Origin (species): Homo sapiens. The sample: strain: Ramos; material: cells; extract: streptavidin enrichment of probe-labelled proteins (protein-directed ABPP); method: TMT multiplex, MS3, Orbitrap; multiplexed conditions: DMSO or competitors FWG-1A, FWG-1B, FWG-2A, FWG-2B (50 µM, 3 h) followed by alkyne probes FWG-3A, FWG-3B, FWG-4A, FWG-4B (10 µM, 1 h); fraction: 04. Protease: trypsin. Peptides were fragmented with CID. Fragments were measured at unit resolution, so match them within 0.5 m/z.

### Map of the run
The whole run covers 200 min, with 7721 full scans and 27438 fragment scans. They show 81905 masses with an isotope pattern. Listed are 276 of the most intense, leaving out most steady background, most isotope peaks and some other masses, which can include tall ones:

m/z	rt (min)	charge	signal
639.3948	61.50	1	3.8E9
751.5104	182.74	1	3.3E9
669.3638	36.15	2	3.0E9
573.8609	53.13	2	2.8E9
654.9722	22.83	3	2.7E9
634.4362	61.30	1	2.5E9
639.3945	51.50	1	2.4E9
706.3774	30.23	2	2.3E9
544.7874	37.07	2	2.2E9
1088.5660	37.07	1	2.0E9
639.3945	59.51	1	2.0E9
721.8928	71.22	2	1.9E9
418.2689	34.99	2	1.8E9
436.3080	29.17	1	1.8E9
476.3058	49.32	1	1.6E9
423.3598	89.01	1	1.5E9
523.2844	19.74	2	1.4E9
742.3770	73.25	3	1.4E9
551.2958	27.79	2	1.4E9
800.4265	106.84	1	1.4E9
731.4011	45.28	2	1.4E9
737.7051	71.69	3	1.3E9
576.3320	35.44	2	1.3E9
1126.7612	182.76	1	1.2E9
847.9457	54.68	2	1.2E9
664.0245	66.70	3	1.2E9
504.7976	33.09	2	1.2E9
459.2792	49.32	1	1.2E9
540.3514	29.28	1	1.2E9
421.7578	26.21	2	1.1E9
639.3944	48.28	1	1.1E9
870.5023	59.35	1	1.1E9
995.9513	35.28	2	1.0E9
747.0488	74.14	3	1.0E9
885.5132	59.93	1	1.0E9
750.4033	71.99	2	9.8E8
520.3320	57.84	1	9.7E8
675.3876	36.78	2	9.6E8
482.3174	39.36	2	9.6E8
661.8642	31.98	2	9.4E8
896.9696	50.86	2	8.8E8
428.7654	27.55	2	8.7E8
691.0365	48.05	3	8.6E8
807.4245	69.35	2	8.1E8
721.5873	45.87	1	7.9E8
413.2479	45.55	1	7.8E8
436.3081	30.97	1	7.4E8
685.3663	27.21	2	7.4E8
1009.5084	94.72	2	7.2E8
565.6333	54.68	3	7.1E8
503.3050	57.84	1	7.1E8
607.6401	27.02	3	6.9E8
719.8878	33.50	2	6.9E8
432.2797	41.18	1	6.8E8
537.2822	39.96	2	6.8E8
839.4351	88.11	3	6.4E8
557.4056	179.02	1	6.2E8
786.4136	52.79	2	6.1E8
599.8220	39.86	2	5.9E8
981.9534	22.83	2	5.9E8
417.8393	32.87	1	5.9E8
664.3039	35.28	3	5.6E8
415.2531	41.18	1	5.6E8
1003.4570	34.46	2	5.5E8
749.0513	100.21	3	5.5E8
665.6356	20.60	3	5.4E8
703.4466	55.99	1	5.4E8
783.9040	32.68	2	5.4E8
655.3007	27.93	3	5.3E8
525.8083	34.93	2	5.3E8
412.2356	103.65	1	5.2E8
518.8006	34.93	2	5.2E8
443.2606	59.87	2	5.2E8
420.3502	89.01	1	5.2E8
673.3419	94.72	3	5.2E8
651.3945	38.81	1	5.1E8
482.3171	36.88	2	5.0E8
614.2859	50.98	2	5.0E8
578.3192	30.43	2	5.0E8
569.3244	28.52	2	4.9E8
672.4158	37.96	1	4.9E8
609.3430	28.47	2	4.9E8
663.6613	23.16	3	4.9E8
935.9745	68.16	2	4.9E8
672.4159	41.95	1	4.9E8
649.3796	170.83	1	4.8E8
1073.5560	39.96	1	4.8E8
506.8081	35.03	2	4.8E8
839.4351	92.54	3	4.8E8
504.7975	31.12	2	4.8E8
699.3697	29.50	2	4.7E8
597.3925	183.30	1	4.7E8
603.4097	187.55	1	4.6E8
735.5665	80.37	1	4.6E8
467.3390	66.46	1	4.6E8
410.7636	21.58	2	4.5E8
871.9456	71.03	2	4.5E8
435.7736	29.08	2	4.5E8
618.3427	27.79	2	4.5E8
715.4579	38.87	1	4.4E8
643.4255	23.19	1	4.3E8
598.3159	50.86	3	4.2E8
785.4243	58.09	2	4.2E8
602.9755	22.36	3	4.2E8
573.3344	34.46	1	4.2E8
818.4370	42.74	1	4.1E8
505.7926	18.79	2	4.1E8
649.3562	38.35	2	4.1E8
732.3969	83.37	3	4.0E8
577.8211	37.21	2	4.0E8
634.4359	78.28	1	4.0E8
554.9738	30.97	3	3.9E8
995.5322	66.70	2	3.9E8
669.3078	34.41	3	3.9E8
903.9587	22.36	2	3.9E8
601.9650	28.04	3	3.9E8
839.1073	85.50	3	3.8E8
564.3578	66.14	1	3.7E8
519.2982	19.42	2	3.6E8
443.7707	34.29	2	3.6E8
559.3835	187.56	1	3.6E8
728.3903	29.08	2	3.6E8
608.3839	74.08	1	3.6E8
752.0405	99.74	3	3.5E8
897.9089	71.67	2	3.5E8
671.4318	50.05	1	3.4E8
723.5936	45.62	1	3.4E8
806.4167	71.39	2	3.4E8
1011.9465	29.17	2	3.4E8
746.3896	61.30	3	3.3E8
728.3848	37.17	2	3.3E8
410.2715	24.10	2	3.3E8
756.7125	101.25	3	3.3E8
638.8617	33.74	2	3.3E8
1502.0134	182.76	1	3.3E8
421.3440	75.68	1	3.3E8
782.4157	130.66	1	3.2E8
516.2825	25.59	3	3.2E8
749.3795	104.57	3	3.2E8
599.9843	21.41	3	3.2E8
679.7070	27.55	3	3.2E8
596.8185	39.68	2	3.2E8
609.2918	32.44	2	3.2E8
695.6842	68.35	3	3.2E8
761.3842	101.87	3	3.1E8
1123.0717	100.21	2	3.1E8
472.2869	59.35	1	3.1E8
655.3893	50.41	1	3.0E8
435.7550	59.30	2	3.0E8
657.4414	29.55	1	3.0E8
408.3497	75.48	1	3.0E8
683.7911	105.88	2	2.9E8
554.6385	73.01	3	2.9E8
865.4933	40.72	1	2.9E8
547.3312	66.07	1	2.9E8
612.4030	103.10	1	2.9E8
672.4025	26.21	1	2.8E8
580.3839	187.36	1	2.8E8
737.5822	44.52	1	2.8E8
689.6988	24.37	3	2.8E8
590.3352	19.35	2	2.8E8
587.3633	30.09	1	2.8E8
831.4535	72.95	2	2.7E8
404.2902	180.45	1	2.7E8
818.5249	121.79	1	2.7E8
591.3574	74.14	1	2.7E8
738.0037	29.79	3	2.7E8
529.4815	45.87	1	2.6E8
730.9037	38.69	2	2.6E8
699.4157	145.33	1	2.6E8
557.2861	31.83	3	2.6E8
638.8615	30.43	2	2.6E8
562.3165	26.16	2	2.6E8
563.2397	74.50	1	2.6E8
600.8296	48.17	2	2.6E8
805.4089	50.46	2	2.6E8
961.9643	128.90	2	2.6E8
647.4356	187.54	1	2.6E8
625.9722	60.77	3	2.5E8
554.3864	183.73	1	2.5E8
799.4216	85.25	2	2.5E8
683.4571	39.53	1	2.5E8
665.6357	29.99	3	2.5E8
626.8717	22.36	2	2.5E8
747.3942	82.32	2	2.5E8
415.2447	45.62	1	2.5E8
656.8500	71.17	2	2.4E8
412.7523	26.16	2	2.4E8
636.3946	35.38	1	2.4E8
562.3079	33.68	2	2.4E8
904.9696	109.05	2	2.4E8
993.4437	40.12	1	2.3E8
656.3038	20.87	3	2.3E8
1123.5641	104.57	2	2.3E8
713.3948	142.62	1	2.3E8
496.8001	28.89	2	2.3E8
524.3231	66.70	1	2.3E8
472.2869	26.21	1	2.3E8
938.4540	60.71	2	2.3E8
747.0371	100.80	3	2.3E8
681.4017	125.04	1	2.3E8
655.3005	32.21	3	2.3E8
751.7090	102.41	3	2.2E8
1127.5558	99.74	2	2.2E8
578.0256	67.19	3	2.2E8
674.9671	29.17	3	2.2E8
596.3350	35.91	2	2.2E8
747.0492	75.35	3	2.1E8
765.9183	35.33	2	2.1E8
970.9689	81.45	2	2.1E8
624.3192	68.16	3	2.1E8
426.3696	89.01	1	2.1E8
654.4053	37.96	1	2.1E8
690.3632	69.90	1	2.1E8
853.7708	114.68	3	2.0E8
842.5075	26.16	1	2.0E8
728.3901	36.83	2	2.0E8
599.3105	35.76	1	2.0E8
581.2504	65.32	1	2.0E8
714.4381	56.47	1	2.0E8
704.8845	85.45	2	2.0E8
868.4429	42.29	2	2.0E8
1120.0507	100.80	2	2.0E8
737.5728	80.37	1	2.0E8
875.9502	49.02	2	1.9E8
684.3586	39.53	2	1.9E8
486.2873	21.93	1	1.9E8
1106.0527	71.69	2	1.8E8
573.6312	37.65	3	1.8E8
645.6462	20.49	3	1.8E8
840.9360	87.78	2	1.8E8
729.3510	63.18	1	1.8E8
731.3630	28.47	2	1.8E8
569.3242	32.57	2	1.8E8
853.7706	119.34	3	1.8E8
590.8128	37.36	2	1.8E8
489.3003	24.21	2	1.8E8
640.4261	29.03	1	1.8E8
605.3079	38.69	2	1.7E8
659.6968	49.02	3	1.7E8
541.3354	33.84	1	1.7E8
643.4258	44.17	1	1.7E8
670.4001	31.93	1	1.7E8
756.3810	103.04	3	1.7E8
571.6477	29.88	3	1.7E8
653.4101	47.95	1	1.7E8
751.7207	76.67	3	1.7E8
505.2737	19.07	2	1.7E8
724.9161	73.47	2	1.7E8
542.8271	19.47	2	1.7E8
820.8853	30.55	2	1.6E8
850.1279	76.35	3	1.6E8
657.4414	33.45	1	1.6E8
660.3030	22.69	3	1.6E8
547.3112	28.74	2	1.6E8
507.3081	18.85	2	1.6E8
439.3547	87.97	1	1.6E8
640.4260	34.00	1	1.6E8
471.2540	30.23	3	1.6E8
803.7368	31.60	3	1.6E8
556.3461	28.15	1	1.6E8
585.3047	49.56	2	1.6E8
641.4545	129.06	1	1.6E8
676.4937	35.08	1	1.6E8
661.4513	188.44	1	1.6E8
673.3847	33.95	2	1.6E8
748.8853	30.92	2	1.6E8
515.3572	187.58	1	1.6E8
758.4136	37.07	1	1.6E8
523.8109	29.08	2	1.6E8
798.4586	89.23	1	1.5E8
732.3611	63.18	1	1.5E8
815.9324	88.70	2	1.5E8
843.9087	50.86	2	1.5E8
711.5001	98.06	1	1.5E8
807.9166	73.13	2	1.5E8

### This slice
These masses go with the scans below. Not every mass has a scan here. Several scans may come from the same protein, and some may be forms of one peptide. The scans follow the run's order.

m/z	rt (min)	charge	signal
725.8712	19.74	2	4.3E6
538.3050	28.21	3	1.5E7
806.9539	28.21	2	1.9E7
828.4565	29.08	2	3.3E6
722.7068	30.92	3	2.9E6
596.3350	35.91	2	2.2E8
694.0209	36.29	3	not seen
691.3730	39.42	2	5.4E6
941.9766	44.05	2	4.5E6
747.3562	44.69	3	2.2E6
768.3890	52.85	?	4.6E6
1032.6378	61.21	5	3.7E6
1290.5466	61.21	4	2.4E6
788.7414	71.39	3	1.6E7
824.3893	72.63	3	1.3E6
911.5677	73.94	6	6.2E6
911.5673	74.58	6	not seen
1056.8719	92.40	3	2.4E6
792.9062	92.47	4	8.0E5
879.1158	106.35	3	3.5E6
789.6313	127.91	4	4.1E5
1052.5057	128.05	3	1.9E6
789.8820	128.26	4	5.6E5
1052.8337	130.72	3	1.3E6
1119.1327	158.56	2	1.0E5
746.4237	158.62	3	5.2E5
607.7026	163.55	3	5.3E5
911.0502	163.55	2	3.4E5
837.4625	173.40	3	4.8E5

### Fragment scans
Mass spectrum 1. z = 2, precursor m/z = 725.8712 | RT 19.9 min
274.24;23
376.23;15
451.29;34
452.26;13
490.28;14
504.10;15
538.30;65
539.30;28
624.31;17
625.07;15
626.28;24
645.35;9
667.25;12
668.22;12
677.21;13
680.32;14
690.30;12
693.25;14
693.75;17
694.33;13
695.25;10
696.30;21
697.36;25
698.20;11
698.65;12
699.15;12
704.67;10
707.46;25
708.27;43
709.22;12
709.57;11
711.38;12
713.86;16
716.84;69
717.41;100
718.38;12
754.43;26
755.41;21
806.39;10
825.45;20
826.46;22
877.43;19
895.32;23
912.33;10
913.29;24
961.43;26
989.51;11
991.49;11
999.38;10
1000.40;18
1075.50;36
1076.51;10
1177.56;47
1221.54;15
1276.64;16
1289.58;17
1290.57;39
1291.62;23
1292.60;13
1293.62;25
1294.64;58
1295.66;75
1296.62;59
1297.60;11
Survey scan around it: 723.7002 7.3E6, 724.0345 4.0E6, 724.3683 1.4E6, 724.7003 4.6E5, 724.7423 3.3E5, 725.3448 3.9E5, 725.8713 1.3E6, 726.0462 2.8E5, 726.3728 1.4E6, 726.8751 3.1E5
Candidate sequences:
* (tmtpro)-ANGC(cam)VANGEVR [99%]
Source protein: Serine palmitoyltransferase 2 (SPTLC2, O15270)
Fragment matches: 274.24 -> y(2) | 645.35 -> y(6) | 961.43 -> y(9) | 1075.50 -> y(10) | 538.30 -> y(10)^2+ | 376.23 -> b(1) | 490.28 -> b(2) | 707.46 -> b(4) | 806.39 -> b(5) | 877.43 -> b(6) | 991.49 -> b(7) | 1177.56 -> b(9) | 1276.64 -> b(10) | 690.30 -> b(4)-17 | 716.84 -> precursor-18^2+ | 1076.51 -> y(10) isotope

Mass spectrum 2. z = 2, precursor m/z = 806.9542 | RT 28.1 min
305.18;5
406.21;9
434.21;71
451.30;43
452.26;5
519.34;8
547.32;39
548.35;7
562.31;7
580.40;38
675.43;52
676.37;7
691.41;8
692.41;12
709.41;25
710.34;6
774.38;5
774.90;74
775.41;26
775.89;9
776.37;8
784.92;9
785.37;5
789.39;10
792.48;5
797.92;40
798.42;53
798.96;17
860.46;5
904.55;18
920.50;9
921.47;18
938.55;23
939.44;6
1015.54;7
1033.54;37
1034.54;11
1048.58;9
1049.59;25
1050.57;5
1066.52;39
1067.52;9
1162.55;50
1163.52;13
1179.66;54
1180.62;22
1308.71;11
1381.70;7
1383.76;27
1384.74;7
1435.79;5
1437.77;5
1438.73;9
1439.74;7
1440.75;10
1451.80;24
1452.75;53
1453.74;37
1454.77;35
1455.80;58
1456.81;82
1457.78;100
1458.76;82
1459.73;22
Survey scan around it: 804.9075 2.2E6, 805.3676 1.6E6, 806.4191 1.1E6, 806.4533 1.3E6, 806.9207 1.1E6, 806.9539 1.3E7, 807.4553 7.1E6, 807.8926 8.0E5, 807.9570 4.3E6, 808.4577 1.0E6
Candidate sequences:
* (tmtpro)-EIQQTEEK(tmtpro) [99%]
Source protein: Proto-oncogene vav (VAV1, P15498)
Fragment matches: 451.30 -> y(1) | 580.40 -> y(2) | 709.41 -> y(3) | 938.55 -> y(5) | 1066.52 -> y(6) | 1179.66 -> y(7) | 434.21 -> b(1) | 547.32 -> b(2) | 675.43 -> b(3) | 904.55 -> b(5) | 1033.54 -> b(6) | 1162.55 -> b(7) | 562.31 -> y(2)-18 | 691.41 -> y(3)-18 | 692.41 -> y(3)-17 | 792.48 -> y(4)-18 | 920.50 -> y(5)-18 | 921.47 -> y(5)-17 | 1048.58 -> y(6)-18 | 1049.59 -> y(6)-17 | 785.37 -> b(4)-18 | 1015.54 -> b(6)-18 | 406.21 -> a(1) | 519.34 -> a(2) | 775.41 -> a(4) | 798.42 -> precursor-18^2+ | 452.26 -> y(1) isotope | 548.35 -> b(2) isotope | 676.37 -> b(3) isotope | 710.34 -> y(3) isotope | 939.44 -> y(5) isotope | 1034.54 -> b(6) isotope | 1050.57 -> y(6)-17 isotope | 1067.52 -> y(6) isotope | 1163.52 -> b(7) isotope | 1180.62 -> y(7) isotope

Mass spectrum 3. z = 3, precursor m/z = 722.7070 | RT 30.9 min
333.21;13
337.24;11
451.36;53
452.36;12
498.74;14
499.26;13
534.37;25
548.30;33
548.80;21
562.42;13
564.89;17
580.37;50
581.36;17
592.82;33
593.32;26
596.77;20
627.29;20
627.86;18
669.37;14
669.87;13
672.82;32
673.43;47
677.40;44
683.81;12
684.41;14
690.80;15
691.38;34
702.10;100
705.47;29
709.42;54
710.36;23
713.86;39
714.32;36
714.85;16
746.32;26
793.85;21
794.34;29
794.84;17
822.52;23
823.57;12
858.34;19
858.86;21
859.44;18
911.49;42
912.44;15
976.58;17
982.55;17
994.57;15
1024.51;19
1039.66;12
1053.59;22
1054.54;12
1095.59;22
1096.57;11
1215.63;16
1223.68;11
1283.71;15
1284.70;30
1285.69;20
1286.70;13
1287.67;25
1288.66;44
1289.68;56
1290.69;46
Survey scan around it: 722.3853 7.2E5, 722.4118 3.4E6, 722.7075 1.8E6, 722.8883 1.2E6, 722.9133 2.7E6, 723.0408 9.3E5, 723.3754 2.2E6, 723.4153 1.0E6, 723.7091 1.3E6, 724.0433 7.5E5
Candidate sequences:
* (tmtpro)-HQDQNSVAC(cam)IEEK(tmtpro) [99%]
Source protein: Bromo adjacent homology domain-containing 1 protein (BAHD1, Q8TBE0)
Fragment matches: 451.36 -> y(1) | 580.37 -> y(2) | 709.42 -> y(3) | 822.52 -> y(4) | 982.55 -> y(5) | 1053.59 -> y(6) | 677.40 -> y(9)^2+ | 592.82 -> b(8)^2+ | 672.82 -> b(9)^2+ | 794.34 -> b(11)^2+ | 858.86 -> b(12)^2+ | 562.42 -> y(2)-18 | 1095.59 -> b(7)-18 | 548.30 -> b(7)-18^2+ | 452.36 -> y(1) isotope | 581.36 -> y(2) isotope | 710.36 -> y(3) isotope | 823.57 -> y(4) isotope | 1054.54 -> y(6) isotope | 1096.57 -> b(7)-18 isotope

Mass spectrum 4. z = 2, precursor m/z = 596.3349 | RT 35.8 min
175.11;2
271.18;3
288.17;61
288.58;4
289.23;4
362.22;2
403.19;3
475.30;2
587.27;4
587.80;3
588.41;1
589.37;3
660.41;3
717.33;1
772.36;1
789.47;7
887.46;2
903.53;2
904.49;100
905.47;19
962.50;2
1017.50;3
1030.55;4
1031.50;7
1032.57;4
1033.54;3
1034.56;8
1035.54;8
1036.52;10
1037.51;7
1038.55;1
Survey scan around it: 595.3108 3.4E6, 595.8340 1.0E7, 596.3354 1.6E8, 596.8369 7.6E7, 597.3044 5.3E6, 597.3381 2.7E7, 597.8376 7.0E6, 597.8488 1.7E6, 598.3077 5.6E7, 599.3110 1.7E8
Candidate sequences:
* (tmtpro)-VQEQDLR [95%]
Source protein: Chromodomain-helicase-DNA-binding protein 1-like (CHD1L, Q86WJ1)
Fragment matches: 175.11 -> y(1) | 288.17 -> y(2) | 403.19 -> y(3) | 660.41 -> y(5) | 789.47 -> b(4) | 904.49 -> b(5) | 1017.50 -> b(6) | 271.18 -> y(2)-17 | 887.46 -> b(5)-17 | 587.27 -> precursor-18^2+ | 905.47 -> b(5) isotope

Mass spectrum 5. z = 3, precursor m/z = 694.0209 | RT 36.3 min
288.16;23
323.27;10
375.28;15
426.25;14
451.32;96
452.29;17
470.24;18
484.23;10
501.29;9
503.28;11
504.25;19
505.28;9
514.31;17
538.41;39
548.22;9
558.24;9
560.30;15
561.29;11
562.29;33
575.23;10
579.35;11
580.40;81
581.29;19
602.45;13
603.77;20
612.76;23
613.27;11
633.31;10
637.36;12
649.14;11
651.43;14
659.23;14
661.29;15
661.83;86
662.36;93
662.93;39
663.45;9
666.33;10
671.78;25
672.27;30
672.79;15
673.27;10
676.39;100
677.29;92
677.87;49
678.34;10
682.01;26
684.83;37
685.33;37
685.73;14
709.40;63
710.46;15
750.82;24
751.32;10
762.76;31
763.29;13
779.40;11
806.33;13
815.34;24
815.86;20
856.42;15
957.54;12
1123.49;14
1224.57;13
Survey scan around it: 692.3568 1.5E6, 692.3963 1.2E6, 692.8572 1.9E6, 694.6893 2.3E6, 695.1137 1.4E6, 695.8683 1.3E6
Candidate sequences:
* (tmtpro)-QAAGM(ox)SQETFEEK(tmtpro) [99%]
Source protein: Microcephalin (MCPH1, Q8NEM0)
Fragment matches: 451.32 -> y(1) | 580.40 -> y(2) | 709.40 -> y(3) | 856.42 -> y(4) | 957.54 -> y(5) | 651.43 -> y(8)^2+ | 504.25 -> b(2) | 575.23 -> b(3) | 779.40 -> b(5) | 1123.49 -> b(8) | 562.29 -> b(8)^2+ | 1224.57 -> b(9) | 612.76 -> b(9)^2+ | 750.82 -> b(11)^2+ | 558.24 -> b(3)-17 | 815.34 -> b(12)^2+ or y(12)-18^2+ | 452.29 -> y(1) isotope | 581.29 -> y(2) isotope | 710.46 -> y(3) isotope

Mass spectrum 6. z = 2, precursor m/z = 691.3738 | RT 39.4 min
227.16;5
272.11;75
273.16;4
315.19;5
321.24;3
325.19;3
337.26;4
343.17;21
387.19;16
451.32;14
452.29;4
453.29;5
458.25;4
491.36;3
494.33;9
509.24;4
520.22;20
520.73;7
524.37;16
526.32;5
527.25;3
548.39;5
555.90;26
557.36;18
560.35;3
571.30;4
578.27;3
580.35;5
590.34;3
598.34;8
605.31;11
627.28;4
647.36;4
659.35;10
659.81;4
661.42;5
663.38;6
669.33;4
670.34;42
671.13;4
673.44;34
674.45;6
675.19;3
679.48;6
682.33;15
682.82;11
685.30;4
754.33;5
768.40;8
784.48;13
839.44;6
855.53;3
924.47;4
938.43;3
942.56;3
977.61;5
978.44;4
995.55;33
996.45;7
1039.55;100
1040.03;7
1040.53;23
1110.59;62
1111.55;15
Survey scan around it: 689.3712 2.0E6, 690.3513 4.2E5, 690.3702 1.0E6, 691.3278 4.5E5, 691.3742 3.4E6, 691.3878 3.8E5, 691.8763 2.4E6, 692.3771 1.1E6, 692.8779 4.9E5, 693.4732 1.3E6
Candidate sequences: none found

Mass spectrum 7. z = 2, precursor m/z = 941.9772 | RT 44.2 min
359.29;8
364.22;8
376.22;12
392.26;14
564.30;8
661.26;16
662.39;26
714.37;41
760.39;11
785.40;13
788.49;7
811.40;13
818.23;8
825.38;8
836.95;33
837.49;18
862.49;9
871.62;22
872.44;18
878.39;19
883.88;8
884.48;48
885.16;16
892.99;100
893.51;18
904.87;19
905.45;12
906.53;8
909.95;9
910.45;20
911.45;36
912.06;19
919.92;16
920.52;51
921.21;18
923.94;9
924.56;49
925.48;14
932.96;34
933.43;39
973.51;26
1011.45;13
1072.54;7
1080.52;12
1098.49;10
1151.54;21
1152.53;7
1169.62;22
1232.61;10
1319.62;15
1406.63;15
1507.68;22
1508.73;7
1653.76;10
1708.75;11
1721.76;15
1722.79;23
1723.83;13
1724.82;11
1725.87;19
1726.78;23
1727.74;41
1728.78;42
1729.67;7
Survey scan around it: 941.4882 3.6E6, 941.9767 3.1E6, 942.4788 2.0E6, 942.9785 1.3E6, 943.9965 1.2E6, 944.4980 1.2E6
Candidate sequences:
* (tmtpro)-ATSSC(cam)VTSAPEEALR [99%]
Source protein: Microcephalin (MCPH1, Q8NEM0)
Fragment matches: 359.29 -> y(3) | 714.37 -> y(6) | 785.40 -> y(7) | 872.44 -> y(8) | 973.51 -> y(9) | 1072.54 -> y(10) | 1232.61 -> y(11) | 1319.62 -> y(12) | 1406.63 -> y(13) | 1507.68 -> y(14) | 376.22 -> b(1) | 564.30 -> b(3) | 811.40 -> b(5) | 910.45 -> b(6) | 1011.45 -> b(7) | 1098.49 -> b(8) | 1169.62 -> b(9) | 1708.75 -> b(14) | 1080.52 -> b(8)-18 | 1151.54 -> b(9)-18 | 933.43 -> precursor-18^2+ | 1508.73 -> y(14) isotope

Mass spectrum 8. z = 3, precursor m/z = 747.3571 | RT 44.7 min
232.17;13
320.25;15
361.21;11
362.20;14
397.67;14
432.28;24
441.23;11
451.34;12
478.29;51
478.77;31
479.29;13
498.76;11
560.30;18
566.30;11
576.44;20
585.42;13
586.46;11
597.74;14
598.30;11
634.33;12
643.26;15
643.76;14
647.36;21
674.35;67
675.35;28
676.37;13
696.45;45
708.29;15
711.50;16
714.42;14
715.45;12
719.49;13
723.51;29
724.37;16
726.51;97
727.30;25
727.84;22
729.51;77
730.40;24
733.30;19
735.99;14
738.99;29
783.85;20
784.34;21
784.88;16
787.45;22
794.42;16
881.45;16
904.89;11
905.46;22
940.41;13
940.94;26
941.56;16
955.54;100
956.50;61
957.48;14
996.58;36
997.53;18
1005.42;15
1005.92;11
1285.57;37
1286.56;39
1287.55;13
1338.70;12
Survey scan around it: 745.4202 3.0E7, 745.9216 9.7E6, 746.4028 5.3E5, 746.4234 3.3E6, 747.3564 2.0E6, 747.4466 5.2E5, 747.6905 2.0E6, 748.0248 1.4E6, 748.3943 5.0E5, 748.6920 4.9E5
Candidate sequences:
* (tmtpro)-ASIM(ox)ASDC(cam)EPALNQAEGR [99%]
Source protein: Neurochondrin (NCDN, Q9UBB6)
Fragment matches: 232.17 -> y(2) | 361.21 -> y(3) | 432.28 -> y(4) | 560.30 -> y(5) | 674.35 -> y(6) | 787.45 -> y(7) | 955.54 -> y(9) | 478.29 -> y(9)^2+ | 576.44 -> b(3) | 723.51 -> b(4) | 794.42 -> b(5) | 881.45 -> b(6) | 996.58 -> b(7) | 1285.57 -> b(9) | 643.26 -> b(9)^2+ | 783.85 -> b(12)^2+ | 904.89 -> b(14)^2+ | 940.41 -> b(15)^2+ | 634.33 -> b(9)-18^2+ | 675.35 -> y(6) isotope | 724.37 -> b(4) isotope | 956.50 -> y(9) isotope | 997.53 -> b(7) isotope

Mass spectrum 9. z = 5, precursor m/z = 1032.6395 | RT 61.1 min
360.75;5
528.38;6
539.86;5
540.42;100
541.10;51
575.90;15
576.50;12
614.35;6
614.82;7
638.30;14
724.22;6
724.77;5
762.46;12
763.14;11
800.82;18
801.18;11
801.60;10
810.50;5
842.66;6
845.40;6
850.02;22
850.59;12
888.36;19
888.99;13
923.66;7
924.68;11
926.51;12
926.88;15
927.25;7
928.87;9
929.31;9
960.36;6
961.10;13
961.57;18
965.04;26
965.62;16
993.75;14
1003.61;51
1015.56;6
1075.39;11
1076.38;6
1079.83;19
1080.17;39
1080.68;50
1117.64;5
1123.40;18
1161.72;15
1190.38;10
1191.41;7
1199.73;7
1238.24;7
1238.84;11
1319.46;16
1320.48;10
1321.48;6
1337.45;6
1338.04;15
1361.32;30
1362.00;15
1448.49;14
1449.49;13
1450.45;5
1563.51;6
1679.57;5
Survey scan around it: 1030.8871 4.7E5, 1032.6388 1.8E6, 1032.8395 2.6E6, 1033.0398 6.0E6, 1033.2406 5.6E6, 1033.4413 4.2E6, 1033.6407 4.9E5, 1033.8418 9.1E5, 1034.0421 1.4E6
Candidate sequences:
* LAADEDDDDDDEEDDDEDDDDDDFDDEEAEEK(tmtpro)APVK(tmtpro)K(tmtpro) [99%]
Source protein: Nucleophosmin (NPM1, P06748)
Fragment matches: 1079.83 -> y(4) | 540.42 -> y(4)^2+ | 575.90 -> y(5)^2+ | 1003.61 -> y(18)^3+ | 1080.17 -> y(20)^3+ | 1199.73 -> y(23)^3+ | 1238.24 -> y(24)^3+ | 845.40 -> b(8) | 960.36 -> b(9) | 1075.39 -> b(10) | 1190.38 -> b(11) | 1319.46 -> b(12) | 1448.49 -> b(13) | 1563.51 -> b(14) | 965.62 -> y(3)-17 | 1076.38 -> b(10) isotope | 1191.41 -> b(11) isotope | 1320.48 -> b(12) isotope | 1449.49 -> b(13) isotope

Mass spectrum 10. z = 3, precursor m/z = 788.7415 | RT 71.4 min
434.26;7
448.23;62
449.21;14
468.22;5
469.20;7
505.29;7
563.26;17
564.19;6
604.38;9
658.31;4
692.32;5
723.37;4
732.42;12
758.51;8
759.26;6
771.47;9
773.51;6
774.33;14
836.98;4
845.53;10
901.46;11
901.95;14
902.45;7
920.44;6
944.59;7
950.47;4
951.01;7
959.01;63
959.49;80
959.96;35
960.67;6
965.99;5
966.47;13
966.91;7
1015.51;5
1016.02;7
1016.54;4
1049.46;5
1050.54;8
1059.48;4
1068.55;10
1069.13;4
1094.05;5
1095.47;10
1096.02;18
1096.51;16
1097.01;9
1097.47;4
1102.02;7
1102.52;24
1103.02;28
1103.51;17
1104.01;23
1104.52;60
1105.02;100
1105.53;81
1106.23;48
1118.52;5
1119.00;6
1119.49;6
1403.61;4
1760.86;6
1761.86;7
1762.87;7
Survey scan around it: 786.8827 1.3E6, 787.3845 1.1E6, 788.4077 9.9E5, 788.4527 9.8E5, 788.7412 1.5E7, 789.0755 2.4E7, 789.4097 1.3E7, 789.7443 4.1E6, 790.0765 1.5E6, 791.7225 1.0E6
Candidate sequences:
* (tmtpro)-EAVQLVNTREEVEDLC(cam)R [99%]
Source protein: Delta-1-pyrroline-5-carboxylate synthase (ALDH18A1, P54886)
Fragment matches: 448.23 -> y(3) | 563.26 -> y(4) | 692.32 -> y(5) | 920.44 -> y(7) | 1049.46 -> y(8) | 1760.86 -> y(14) | 966.47 -> y(16)^2+ | 434.26 -> b(1) | 505.29 -> b(2) | 604.38 -> b(3) | 732.42 -> b(4) | 845.53 -> b(5) | 944.59 -> b(6) | 658.31 -> b(9)^2+ | 836.98 -> b(12)^2+ | 901.95 -> b(13)^2+ | 959.49 -> b(14)^2+ | 1015.51 -> b(15)^2+ | 1096.02 -> b(16)^2+ | 774.33 -> y(6)-17 | 1403.61 -> y(11)-17 | 449.21 -> y(3) isotope | 564.19 -> y(4) isotope | 1761.86 -> y(14) isotope

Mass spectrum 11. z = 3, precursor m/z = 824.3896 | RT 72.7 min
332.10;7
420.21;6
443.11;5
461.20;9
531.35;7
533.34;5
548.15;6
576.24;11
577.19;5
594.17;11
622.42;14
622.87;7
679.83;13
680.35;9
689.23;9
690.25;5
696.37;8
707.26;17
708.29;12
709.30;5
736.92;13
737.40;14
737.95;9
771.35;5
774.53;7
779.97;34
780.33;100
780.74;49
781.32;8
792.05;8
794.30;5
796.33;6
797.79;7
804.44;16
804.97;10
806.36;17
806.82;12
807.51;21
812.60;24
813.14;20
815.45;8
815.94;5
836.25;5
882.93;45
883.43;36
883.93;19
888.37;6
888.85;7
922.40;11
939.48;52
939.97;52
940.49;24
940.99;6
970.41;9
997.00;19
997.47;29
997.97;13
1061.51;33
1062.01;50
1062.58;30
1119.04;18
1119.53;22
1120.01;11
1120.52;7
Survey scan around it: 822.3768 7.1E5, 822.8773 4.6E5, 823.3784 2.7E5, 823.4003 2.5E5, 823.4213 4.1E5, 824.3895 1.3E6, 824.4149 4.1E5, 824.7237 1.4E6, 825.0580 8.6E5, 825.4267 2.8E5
Candidate sequences:
* (tmtpro)-DIYDK(tmtpro)DNYELDEDTD [99%]
Source protein: Zinc finger MYM-type protein 2 (ZMYM2, Q9UBW7)
Fragment matches: 594.17 -> y(5) | 707.26 -> y(6) | 836.25 -> y(7) | 888.37 -> y(12)^2+ | 970.41 -> y(13)^2+ | 420.21 -> b(1) | 533.34 -> b(2) | 696.37 -> b(3) | 622.42 -> b(5)^2+ | 679.83 -> b(6)^2+ | 737.40 -> b(7)^2+ | 882.93 -> b(9)^2+ | 939.97 -> b(10)^2+ | 997.47 -> b(11)^2+ | 1062.01 -> b(12)^2+ | 1119.53 -> b(13)^2+ | 332.10 -> y(3)-18 | 461.20 -> y(4)-18 | 576.24 -> y(5)-18 | 689.23 -> y(6)-18 | 577.19 -> y(5)-18 isotope

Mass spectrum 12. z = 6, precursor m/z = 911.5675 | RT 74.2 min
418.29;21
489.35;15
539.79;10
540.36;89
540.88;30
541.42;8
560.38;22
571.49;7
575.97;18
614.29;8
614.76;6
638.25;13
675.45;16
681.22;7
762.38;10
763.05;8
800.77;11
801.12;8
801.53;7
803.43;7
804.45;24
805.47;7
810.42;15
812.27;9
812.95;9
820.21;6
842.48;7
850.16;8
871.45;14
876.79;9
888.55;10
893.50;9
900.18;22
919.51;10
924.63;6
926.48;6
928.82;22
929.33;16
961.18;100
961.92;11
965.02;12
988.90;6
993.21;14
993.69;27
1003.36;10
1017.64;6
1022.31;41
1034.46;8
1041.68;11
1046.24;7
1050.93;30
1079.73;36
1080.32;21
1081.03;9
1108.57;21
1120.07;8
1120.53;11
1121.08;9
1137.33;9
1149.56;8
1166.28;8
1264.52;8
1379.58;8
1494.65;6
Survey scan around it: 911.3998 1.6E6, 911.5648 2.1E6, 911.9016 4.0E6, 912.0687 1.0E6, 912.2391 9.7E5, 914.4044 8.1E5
Candidate sequences:
* (tmtpro)-LAADEDDDDDDEEDDDEDDDDDDFDDEEAEEK(tmtpro)APVK(tmtpro)K(tmtpro) isolated at M+1 [99%]
Source protein: Nucleophosmin (NPM1, P06748)
Fragment matches: 1079.73 -> y(4) | 540.36 -> y(4)^2+ | 575.97 -> y(5)^2+ | 1003.36 -> y(18)^3+ | 1041.68 -> y(19)^3+ | 418.29 -> b(1) | 489.35 -> b(2) | 560.38 -> b(3) | 675.45 -> b(4) | 804.45 -> b(5) | 919.51 -> b(6) | 1034.46 -> b(7) | 1149.56 -> b(8) | 1264.52 -> b(9) | 1379.58 -> b(10) | 1494.65 -> b(11) | 805.47 -> b(5) isotope

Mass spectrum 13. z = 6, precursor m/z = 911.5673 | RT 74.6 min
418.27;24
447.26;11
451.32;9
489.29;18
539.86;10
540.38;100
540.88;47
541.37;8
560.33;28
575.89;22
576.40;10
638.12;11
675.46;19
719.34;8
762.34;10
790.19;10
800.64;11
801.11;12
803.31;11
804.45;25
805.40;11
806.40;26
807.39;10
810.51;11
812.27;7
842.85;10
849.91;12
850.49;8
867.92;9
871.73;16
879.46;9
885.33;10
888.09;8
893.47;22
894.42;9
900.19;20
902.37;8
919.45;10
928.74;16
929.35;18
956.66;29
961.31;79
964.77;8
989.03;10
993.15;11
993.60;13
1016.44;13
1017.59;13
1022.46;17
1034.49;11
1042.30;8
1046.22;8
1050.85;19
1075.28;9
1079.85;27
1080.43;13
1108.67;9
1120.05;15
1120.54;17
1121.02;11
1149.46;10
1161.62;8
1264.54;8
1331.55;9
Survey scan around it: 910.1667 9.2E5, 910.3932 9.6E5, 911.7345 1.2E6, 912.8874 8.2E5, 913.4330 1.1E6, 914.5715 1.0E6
Candidate sequences:
* (tmtpro)-LAADEDDDDDDEEDDDEDDDDDDFDDEEAEEK(tmtpro)APVK(tmtpro)K(tmtpro) isolated at M+1 [99%]
Source protein: Nucleophosmin (NPM1, P06748)
Fragment matches: 451.32 -> y(1) | 540.38 -> y(4)^2+ | 956.66 -> y(9)^2+ | 1161.62 -> y(22)^3+ | 418.27 -> b(1) | 489.29 -> b(2) | 560.33 -> b(3) | 675.46 -> b(4) | 804.45 -> b(5) | 919.45 -> b(6) | 1034.49 -> b(7) | 1149.46 -> b(8) | 1264.54 -> b(9) | 812.27 -> b(12)^2+ | 1016.44 -> b(7)-18 | 1079.85 -> y(4) or y(20)^3+ | 805.40 -> b(5) isotope

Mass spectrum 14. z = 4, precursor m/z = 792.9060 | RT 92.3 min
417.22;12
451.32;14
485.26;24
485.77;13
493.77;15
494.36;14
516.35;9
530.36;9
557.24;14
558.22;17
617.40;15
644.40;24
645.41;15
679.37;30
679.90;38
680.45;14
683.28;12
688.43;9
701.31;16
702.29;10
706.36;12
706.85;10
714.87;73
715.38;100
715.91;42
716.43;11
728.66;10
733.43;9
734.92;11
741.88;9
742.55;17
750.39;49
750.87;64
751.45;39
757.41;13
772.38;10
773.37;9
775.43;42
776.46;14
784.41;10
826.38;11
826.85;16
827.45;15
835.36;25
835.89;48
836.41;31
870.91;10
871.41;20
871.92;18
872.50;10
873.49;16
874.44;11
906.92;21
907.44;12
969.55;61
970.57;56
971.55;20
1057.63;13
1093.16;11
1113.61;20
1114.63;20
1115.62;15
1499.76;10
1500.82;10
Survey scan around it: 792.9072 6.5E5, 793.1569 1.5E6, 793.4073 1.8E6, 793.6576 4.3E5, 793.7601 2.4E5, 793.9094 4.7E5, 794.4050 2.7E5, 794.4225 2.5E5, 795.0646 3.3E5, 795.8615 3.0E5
Candidate sequences:
* (tmtpro)-ALQAGQLENQAAPDDTQGSPDLGAVELR [99%]
Source protein: Serine/threonine-protein kinase N1 (PKN1, Q16512)
Fragment matches: 417.22 -> y(3) | 516.35 -> y(4) | 644.40 -> y(6) | 757.41 -> y(7) | 969.55 -> y(9) | 1113.61 -> y(11) | 835.89 -> y(16)^2+ | 871.41 -> y(17)^2+ | 906.92 -> y(18)^2+ | 617.40 -> b(3) | 688.43 -> b(4) | 873.49 -> b(6) | 679.37 -> b(10)^2+ | 714.87 -> b(11)^2+ | 1499.76 -> b(12) | 750.39 -> b(12)^2+ | 874.44 -> b(6) isotope | 1500.82 -> b(12) isotope

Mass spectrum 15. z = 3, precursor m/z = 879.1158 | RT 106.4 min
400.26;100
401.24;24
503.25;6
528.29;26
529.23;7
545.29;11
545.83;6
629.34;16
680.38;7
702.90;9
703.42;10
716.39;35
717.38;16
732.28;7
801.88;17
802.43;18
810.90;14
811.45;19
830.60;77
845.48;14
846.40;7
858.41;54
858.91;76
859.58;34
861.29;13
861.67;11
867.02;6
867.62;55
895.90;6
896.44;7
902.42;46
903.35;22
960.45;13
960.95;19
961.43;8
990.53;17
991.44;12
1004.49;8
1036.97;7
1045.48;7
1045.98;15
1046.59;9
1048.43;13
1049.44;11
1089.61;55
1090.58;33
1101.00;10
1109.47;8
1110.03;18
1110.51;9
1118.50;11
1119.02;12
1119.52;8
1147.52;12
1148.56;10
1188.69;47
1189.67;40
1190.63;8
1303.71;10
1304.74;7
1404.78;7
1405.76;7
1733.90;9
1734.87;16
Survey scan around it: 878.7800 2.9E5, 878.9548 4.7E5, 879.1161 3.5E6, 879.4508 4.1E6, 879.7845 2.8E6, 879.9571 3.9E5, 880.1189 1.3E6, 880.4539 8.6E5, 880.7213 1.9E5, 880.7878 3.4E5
Candidate sequences:
* (tmtpro)-ENLTDLVVDTDTLGESTQPQR [99%]
Source protein: Mediator of DNA damage checkpoint protein 1 (MDC1, Q14676)
Fragment matches: 400.26 -> y(3) | 528.29 -> y(4) | 629.34 -> y(5) | 716.39 -> y(6) | 845.48 -> y(7) | 902.42 -> y(8) | 990.53 -> b(6) | 1089.61 -> b(7) | 545.29 -> b(7)^2+ | 1188.69 -> b(8) | 1303.71 -> b(9) | 1404.78 -> b(10) | 702.90 -> b(10)^2+ | 810.90 -> b(12)^2+ | 1733.90 -> b(13) | 867.62 -> b(13)^2+ | 896.44 -> b(14)^2+ | 960.95 -> b(15)^2+ | 1004.49 -> b(16)^2+ | 1119.02 -> b(18)^2+ | 801.88 -> b(12)-18^2+ | 858.41 -> b(13)-18^2+ | 1045.48 -> b(17)-18^2+ | 1109.47 -> b(18)-18^2+ | 401.24 -> y(3) isotope | 529.23 -> y(4) isotope | 717.38 -> y(6) isotope | 846.40 -> y(7) isotope | 903.35 -> y(8) isotope | 991.44 -> b(6) isotope | 1090.58 -> b(7) isotope | 1189.67 -> b(8) isotope | 1304.74 -> b(9) isotope | 1405.76 -> b(10) isotope

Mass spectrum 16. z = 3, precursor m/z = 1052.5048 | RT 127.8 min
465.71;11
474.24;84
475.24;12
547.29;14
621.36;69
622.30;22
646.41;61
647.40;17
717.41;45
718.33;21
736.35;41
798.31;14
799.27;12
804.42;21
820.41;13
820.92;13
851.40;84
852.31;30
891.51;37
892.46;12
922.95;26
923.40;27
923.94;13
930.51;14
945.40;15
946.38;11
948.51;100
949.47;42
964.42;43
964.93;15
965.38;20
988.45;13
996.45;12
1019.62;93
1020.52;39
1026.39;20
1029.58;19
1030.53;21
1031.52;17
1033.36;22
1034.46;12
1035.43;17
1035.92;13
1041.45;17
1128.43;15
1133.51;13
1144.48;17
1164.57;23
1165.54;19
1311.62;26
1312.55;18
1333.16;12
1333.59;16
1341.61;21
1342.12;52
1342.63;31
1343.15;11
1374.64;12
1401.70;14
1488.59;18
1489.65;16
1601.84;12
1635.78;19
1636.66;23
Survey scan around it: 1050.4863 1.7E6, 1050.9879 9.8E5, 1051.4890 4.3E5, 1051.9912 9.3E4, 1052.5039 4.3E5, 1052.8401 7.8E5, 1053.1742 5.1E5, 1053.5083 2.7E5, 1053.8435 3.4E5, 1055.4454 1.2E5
Candidate sequences:
* (tmtpro)-ANGVASSGVPQEAENEFLSLDDFPDSR [99%]
Source protein: Condensin-2 complex subunit H2 (NCAPH2, Q6IBW4)
Fragment matches: 474.24 -> y(4) | 621.36 -> y(5) | 736.35 -> y(6) | 851.40 -> y(7) | 964.42 -> y(8) | 1164.57 -> y(10) | 1311.62 -> y(11) | 1133.51 -> y(20)^2+ | 1333.59 -> y(25)^2+ | 547.29 -> b(3) | 646.41 -> b(4) | 717.41 -> b(5) | 804.42 -> b(6) | 891.51 -> b(7) | 948.51 -> b(8) | 1401.70 -> b(12) | 1601.84 -> b(14) | 922.95 -> b(16)^2+ | 996.45 -> b(17)^2+ | 1342.12 -> b(23)^2+ | 930.51 -> b(8)-18 | 1029.58 -> b(9)-18 | 1030.53 -> b(9)-17 | 1019.62 -> a(9) | 475.24 -> y(4) isotope | 622.30 -> y(5) isotope | 647.40 -> b(4) isotope | 852.31 -> y(7) isotope | 892.46 -> b(7) isotope | 949.47 -> b(8) isotope | 1031.52 -> b(9)-17 isotope | 1165.54 -> y(10) isotope | 1312.55 -> y(11) isotope

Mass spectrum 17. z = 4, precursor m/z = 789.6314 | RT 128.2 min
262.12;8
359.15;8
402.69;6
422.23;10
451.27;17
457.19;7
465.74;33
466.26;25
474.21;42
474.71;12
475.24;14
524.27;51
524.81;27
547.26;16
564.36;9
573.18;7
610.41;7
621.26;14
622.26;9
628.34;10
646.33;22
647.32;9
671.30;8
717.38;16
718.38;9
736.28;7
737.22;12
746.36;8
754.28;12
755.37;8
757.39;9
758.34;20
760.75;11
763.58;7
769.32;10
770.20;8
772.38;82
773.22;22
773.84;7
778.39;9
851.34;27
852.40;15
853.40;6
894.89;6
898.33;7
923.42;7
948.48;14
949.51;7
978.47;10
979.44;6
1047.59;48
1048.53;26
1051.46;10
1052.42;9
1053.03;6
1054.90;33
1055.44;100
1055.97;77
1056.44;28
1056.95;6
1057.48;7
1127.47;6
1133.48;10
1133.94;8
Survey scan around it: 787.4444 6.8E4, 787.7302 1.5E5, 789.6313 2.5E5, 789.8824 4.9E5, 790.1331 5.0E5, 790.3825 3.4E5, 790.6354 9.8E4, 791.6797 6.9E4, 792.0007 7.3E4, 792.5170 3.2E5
Same neutral mass as scan 16, in a different charge state and at about the same time. Shared peaks include scan 16's b(5), b(8), b(16)^2+, y(4), y(5), y(6), y(7) and y(20)^2+.
Candidate sequences:
* (tmtpro)-ANGVASSGVPQEAENEFLSLDDFPDSR [90%]
Source protein: Condensin-2 complex subunit H2 (NCAPH2, Q6IBW4)
Fragment matches: 262.12 -> y(2) | 474.21 -> y(4) | 621.26 -> y(5) | 736.28 -> y(6) | 851.34 -> y(7) | 1051.46 -> y(9) | 1055.44 -> y(18)^2+ | 1133.48 -> y(20)^2+ | 547.26 -> b(3) | 646.33 -> b(4) | 717.38 -> b(5) | 948.48 -> b(8) | 1047.59 -> b(9) | 524.27 -> b(9)^2+ | 923.42 -> b(16)^2+ | 1053.03 -> b(18)^2+ | 457.19 -> y(4)-17 | 628.34 -> b(4)-18 | 647.32 -> b(4) isotope | 718.38 -> b(5) isotope | 852.40 -> y(7) isotope | 949.51 -> b(8) isotope | 1048.53 -> b(9) isotope

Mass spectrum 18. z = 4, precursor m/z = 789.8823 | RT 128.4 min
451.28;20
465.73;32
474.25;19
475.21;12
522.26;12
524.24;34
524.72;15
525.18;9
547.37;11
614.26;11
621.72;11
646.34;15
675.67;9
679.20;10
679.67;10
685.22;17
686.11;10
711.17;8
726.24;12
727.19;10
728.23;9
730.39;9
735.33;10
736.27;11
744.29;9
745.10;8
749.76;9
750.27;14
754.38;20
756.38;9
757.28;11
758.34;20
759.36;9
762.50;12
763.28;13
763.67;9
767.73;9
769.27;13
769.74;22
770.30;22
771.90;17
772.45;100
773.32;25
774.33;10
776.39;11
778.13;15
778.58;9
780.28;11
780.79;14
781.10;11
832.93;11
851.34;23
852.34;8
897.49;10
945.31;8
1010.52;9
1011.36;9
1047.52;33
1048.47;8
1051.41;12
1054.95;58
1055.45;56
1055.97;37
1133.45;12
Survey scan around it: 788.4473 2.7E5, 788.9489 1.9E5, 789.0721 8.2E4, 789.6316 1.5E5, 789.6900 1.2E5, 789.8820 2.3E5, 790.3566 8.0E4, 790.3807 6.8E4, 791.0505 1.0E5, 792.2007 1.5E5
Candidate sequences:
* (tmtpro)-ANGVASSGVPQEAENEFLSLDDFPDSR isolated at M+1 [90%]
Source protein: Condensin-2 complex subunit H2 (NCAPH2, Q6IBW4)
Fragment matches: 474.25 -> y(4) | 736.27 -> y(6) | 851.34 -> y(7) | 1051.41 -> y(9) | 778.13 -> y(13)^2+ | 1054.95 -> y(18)^2+ | 547.37 -> b(3) | 646.34 -> b(4) | 1047.52 -> b(9) | 524.24 -> b(9)^2+ | 852.34 -> y(7) isotope | 1048.47 -> b(9) isotope

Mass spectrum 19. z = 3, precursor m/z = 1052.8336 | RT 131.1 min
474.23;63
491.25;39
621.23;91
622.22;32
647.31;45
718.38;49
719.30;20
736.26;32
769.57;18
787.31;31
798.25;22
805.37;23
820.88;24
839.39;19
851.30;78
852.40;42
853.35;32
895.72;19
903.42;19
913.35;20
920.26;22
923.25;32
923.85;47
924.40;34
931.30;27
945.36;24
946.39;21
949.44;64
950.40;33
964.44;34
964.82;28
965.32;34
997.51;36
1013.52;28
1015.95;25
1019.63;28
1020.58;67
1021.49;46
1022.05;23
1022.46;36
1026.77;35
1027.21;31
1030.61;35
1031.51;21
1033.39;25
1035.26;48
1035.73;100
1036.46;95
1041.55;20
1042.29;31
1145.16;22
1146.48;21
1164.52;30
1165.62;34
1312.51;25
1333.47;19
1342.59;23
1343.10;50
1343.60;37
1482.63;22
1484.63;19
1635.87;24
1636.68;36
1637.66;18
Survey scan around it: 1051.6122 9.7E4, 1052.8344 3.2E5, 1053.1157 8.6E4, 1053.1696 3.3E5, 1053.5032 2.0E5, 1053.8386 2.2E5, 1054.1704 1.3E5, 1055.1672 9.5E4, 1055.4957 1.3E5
Relative to scan 17, this peptide measures about 0.98 Da heavier. Recurring here: that scan's b(16)^2+, y(4), y(5), y(6) and y(7).
Candidate sequences:
* (tmtpro)-AN(deam)GVASSGVPQEAENEFLSLDDFPDSR [85%]
* something unlisted [15%]
Source protein: Condensin-2 complex subunit H2 (NCAPH2, Q6IBW4)
Fragment matches: 474.23 -> y(4) | 621.23 -> y(5) | 736.26 -> y(6) | 851.30 -> y(7) | 964.44 -> y(8) | 1164.52 -> y(10) | 491.25 -> b(2) | 647.31 -> b(4) | 718.38 -> b(5) | 805.37 -> b(6) | 949.44 -> b(8) | 923.85 -> b(16)^2+ | 1342.59 -> b(23)^2+ | 1033.39 -> y(9)-18 | 1146.48 -> y(10)-18 | 1482.63 -> b(26)-18^2+ | 1333.47 -> y(25)^2+ or b(23)-18^2+ | 622.22 -> y(5) isotope | 852.40 -> y(7) isotope | 950.40 -> b(8) isotope

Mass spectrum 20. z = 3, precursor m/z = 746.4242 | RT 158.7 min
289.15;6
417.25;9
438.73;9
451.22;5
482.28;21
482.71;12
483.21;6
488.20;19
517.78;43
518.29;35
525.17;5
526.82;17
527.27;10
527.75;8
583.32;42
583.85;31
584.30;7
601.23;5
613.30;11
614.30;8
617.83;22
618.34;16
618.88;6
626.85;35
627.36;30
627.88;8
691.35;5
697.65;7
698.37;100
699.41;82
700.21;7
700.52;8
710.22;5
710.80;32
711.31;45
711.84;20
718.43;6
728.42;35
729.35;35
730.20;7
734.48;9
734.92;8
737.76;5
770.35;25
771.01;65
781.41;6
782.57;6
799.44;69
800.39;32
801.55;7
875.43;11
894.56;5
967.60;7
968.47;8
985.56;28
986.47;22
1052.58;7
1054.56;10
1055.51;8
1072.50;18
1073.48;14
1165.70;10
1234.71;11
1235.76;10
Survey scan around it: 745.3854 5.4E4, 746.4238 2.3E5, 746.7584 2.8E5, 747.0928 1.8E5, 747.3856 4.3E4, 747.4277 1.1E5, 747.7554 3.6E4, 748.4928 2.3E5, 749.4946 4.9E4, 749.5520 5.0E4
Candidate sequences:
* (tmtpro)-VIYTLSALSWTPIAQNR [99%]
Source protein: Proto-oncogene vav (VAV1, P15498)
Fragment matches: 289.15 -> y(2) | 417.25 -> y(3) | 488.20 -> y(4) | 601.23 -> y(5) | 698.37 -> y(6) | 799.44 -> y(7) | 985.56 -> y(8) | 1072.50 -> y(9) | 894.56 -> b(5) | 1052.58 -> b(7) | 526.82 -> b(7)^2+ | 1165.70 -> b(8) | 583.85 -> b(8)^2+ | 626.85 -> b(9)^2+ | 875.43 -> b(13)^2+ | 967.60 -> y(8)-18 | 968.47 -> y(8)-17 | 1054.56 -> y(9)-18 | 1234.71 -> b(9)-18 | 617.83 -> b(9)-18^2+ | 710.80 -> b(10)-18^2+ | 770.35 -> b(11)^2+ or y(14)-18^2+ | 800.39 -> y(7) isotope | 986.47 -> y(8) isotope | 1055.51 -> y(9)-18 isotope | 1073.48 -> y(9) isotope | 1235.76 -> b(9)-18 isotope

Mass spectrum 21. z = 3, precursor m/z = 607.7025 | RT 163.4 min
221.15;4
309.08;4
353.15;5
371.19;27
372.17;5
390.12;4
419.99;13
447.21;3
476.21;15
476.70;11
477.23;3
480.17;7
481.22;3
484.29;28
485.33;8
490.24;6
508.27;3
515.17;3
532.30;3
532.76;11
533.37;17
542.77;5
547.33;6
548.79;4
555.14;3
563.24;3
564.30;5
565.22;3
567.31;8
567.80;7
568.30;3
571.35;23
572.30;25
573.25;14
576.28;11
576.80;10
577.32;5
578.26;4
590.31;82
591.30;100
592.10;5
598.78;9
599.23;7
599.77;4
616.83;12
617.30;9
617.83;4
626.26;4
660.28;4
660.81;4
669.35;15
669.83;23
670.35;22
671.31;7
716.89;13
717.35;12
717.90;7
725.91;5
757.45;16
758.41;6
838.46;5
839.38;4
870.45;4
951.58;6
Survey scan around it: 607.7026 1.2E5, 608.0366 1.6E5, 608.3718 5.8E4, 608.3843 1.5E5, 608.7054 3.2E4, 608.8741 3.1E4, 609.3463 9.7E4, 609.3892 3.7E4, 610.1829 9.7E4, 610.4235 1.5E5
Candidate sequences:
* (tmtpro)-FFAPALISVSLPVR [99%]
Source protein: Centromere protein I (CENPI, Q92674)
Fragment matches: 371.19 -> y(3) | 484.29 -> y(4) | 571.35 -> y(5) | 757.45 -> y(7) | 870.45 -> y(8) | 599.23 -> b(2) | 838.46 -> b(5) | 951.58 -> b(6) | 476.21 -> b(6)^2+ | 532.76 -> b(7)^2+ | 669.83 -> b(10)^2+ | 725.91 -> b(11)^2+ | 353.15 -> y(3)-18 | 616.83 -> b(9)-18^2+ | 716.89 -> b(11)-18^2+ | 576.28 -> y(11)^2+ or b(8)^2+ | 670.35 -> y(6) or b(3) | 372.17 -> y(3) isotope | 485.33 -> y(4) isotope | 758.41 -> y(7) isotope

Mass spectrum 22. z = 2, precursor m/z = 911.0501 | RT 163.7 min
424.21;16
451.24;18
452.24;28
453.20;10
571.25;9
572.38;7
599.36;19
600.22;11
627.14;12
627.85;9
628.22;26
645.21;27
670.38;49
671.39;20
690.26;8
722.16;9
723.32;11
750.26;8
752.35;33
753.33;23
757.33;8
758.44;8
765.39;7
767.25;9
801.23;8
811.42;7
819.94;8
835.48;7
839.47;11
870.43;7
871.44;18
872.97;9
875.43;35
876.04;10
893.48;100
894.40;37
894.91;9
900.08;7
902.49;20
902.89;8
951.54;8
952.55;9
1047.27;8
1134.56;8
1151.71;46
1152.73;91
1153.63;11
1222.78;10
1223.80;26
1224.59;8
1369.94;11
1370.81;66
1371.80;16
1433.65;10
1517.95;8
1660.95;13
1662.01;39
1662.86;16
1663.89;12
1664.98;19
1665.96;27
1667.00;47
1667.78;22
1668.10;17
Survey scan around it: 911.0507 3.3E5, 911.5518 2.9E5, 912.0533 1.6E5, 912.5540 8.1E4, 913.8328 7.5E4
Same neutral mass as scan 21, at another charge and at about the same time. The peaks in common include scan 21's b(2), b(6), y(7) and y(8).
Candidate sequences:
* (tmtpro)-FFAPALISVSLPVR [99%]
Source protein: Centromere protein I (CENPI, Q92674)
Fragment matches: 757.33 -> y(7) | 870.43 -> y(8) | 1151.71 -> y(11) | 1222.78 -> y(12) | 1369.94 -> y(13) | 452.24 -> b(1) | 599.36 -> b(2) | 951.54 -> b(6) | 424.21 -> a(1) | 571.25 -> y(5) or a(2) | 670.38 -> y(6) or b(3) | 453.20 -> b(1) isotope

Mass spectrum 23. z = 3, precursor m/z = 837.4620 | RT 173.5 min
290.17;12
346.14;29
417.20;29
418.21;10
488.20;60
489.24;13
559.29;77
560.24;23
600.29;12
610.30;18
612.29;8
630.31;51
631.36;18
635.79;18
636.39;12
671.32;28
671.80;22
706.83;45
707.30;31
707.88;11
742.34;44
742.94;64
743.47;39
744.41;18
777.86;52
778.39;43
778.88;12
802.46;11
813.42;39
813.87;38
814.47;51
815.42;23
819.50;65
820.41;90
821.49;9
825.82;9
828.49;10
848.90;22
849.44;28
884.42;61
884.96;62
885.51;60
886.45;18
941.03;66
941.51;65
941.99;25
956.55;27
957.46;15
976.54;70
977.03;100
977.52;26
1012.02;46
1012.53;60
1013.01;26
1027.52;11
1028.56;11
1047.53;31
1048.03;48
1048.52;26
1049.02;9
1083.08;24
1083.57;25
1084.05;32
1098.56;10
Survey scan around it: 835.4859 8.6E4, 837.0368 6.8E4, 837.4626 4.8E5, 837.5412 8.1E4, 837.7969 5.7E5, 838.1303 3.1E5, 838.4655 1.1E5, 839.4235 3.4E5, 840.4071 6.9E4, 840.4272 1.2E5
Candidate sequences:
* (tmtpro)-ASAPAAAAAAAAAAAAAAAALAAAAGGGR [90%]
Source protein: PH domain leucine-rich repeat-containing protein phosphatase 1 (PHLPP1, O60346)
Fragment matches: 346.14 -> y(4) | 417.20 -> y(5) | 488.20 -> y(6) | 559.29 -> y(7) | 630.31 -> y(8) | 814.47 -> y(10) | 885.51 -> y(11) | 956.55 -> y(12) | 1027.52 -> y(13) | 1098.56 -> y(14) | 671.32 -> b(14)^2+ | 706.83 -> b(15)^2+ | 742.34 -> b(16)^2+ | 777.86 -> b(17)^2+ | 813.42 -> b(18)^2+ | 849.44 -> b(19)^2+ | 884.96 -> b(20)^2+ | 941.51 -> b(21)^2+ | 977.03 -> b(22)^2+ | 1012.53 -> b(23)^2+ | 1048.03 -> b(24)^2+ | 1083.57 -> b(25)^2+ | 418.21 -> y(5) isotope | 489.24 -> y(6) isotope | 560.24 -> y(7) isotope | 815.42 -> y(10) isotope | 886.45 -> y(11) isotope | 957.46 -> y(12) isotope

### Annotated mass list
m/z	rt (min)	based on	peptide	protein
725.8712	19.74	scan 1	(tmtpro)-ANGC(cam)VANGEVR	SPTLC2
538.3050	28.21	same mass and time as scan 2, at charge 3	(tmtpro)-EIQQTEEK(tmtpro)	VAV1
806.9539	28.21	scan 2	(tmtpro)-EIQQTEEK(tmtpro)	VAV1
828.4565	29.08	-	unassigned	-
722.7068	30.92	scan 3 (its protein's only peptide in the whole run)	(tmtpro)-HQDQNSVAC(cam)IEEK(tmtpro)	BAHD1 (rests on one peptide)
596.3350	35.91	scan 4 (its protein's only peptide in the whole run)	(tmtpro)-VQEQDLR	CHD1L (rests on one peptide)
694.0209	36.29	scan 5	(tmtpro)-QAAGM(ox)SQETFEEK(tmtpro)	MCPH1
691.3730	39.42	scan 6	unassigned	-
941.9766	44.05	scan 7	(tmtpro)-ATSSC(cam)VTSAPEEALR	MCPH1
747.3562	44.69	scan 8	(tmtpro)-ASIM(ox)ASDC(cam)EPALNQAEGR	NCDN
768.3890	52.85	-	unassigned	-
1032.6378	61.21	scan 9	LAADEDDDDDDEEDDDEDDDDDDFDDEEAEEK(tmtpro)APVK(tmtpro)K(tmtpro)	NPM1
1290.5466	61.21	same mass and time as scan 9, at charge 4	LAADEDDDDDDEEDDDEDDDDDDFDDEEAEEK(tmtpro)APVK(tmtpro)K(tmtpro)	NPM1
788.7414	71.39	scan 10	(tmtpro)-EAVQLVNTREEVEDLC(cam)R	ALDH18A1
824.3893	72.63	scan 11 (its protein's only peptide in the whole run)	(tmtpro)-DIYDK(tmtpro)DNYELDEDTD	ZMYM2 (rests on one peptide)
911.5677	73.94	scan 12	(tmtpro)-LAADEDDDDDDEEDDDEDDDDDDFDDEEAEEK(tmtpro)APVK(tmtpro)K(tmtpro) isolated at M+1	NPM1
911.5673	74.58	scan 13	(tmtpro)-LAADEDDDDDDEEDDDEDDDDDDFDDEEAEEK(tmtpro)APVK(tmtpro)K(tmtpro) isolated at M+1	NPM1
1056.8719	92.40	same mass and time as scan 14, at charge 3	(tmtpro)-ALQAGQLENQAAPDDTQGSPDLGAVELR	PKN1
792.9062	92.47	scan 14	(tmtpro)-ALQAGQLENQAAPDDTQGSPDLGAVELR	PKN1
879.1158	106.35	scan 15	(tmtpro)-ENLTDLVVDTDTLGESTQPQR	MDC1
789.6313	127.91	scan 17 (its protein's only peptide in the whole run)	(tmtpro)-ANGVASSGVPQEAENEFLSLDDFPDSR	NCAPH2 (rests on one peptide)
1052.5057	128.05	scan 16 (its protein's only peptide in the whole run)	(tmtpro)-ANGVASSGVPQEAENEFLSLDDFPDSR	NCAPH2 (rests on one peptide)
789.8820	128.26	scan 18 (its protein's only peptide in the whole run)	(tmtpro)-ANGVASSGVPQEAENEFLSLDDFPDSR isolated at M+1	NCAPH2 (rests on one peptide)
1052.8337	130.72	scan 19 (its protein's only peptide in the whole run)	(tmtpro)-AN(deam)GVASSGVPQEAENEFLSLDDFPDSR	NCAPH2 (rests on one peptide)
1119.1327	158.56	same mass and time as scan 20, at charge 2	(tmtpro)-VIYTLSALSWTPIAQNR	VAV1
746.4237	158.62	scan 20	(tmtpro)-VIYTLSALSWTPIAQNR	VAV1
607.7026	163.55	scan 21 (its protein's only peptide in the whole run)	(tmtpro)-FFAPALISVSLPVR	CENPI (rests on one peptide)
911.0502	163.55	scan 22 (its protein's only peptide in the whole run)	(tmtpro)-FFAPALISVSLPVR	CENPI (rests on one peptide)
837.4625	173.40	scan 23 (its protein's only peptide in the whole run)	(tmtpro)-ASAPAAAAAAAAAAAAAAAALAAAAGGGR	PHLPP1 (rests on one peptide)

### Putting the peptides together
- Scans 2 and 20: 2 peptides of Proto-oncogene vav (VAV1, P15498). These scans cover residues 108-124 and 201-208 of its 845 residues.
- Scans 5 and 7: 2 peptides of Microcephalin (MCPH1, Q8NEM0). These scans cover residues 317-329 and 494-508 of its 835 residues.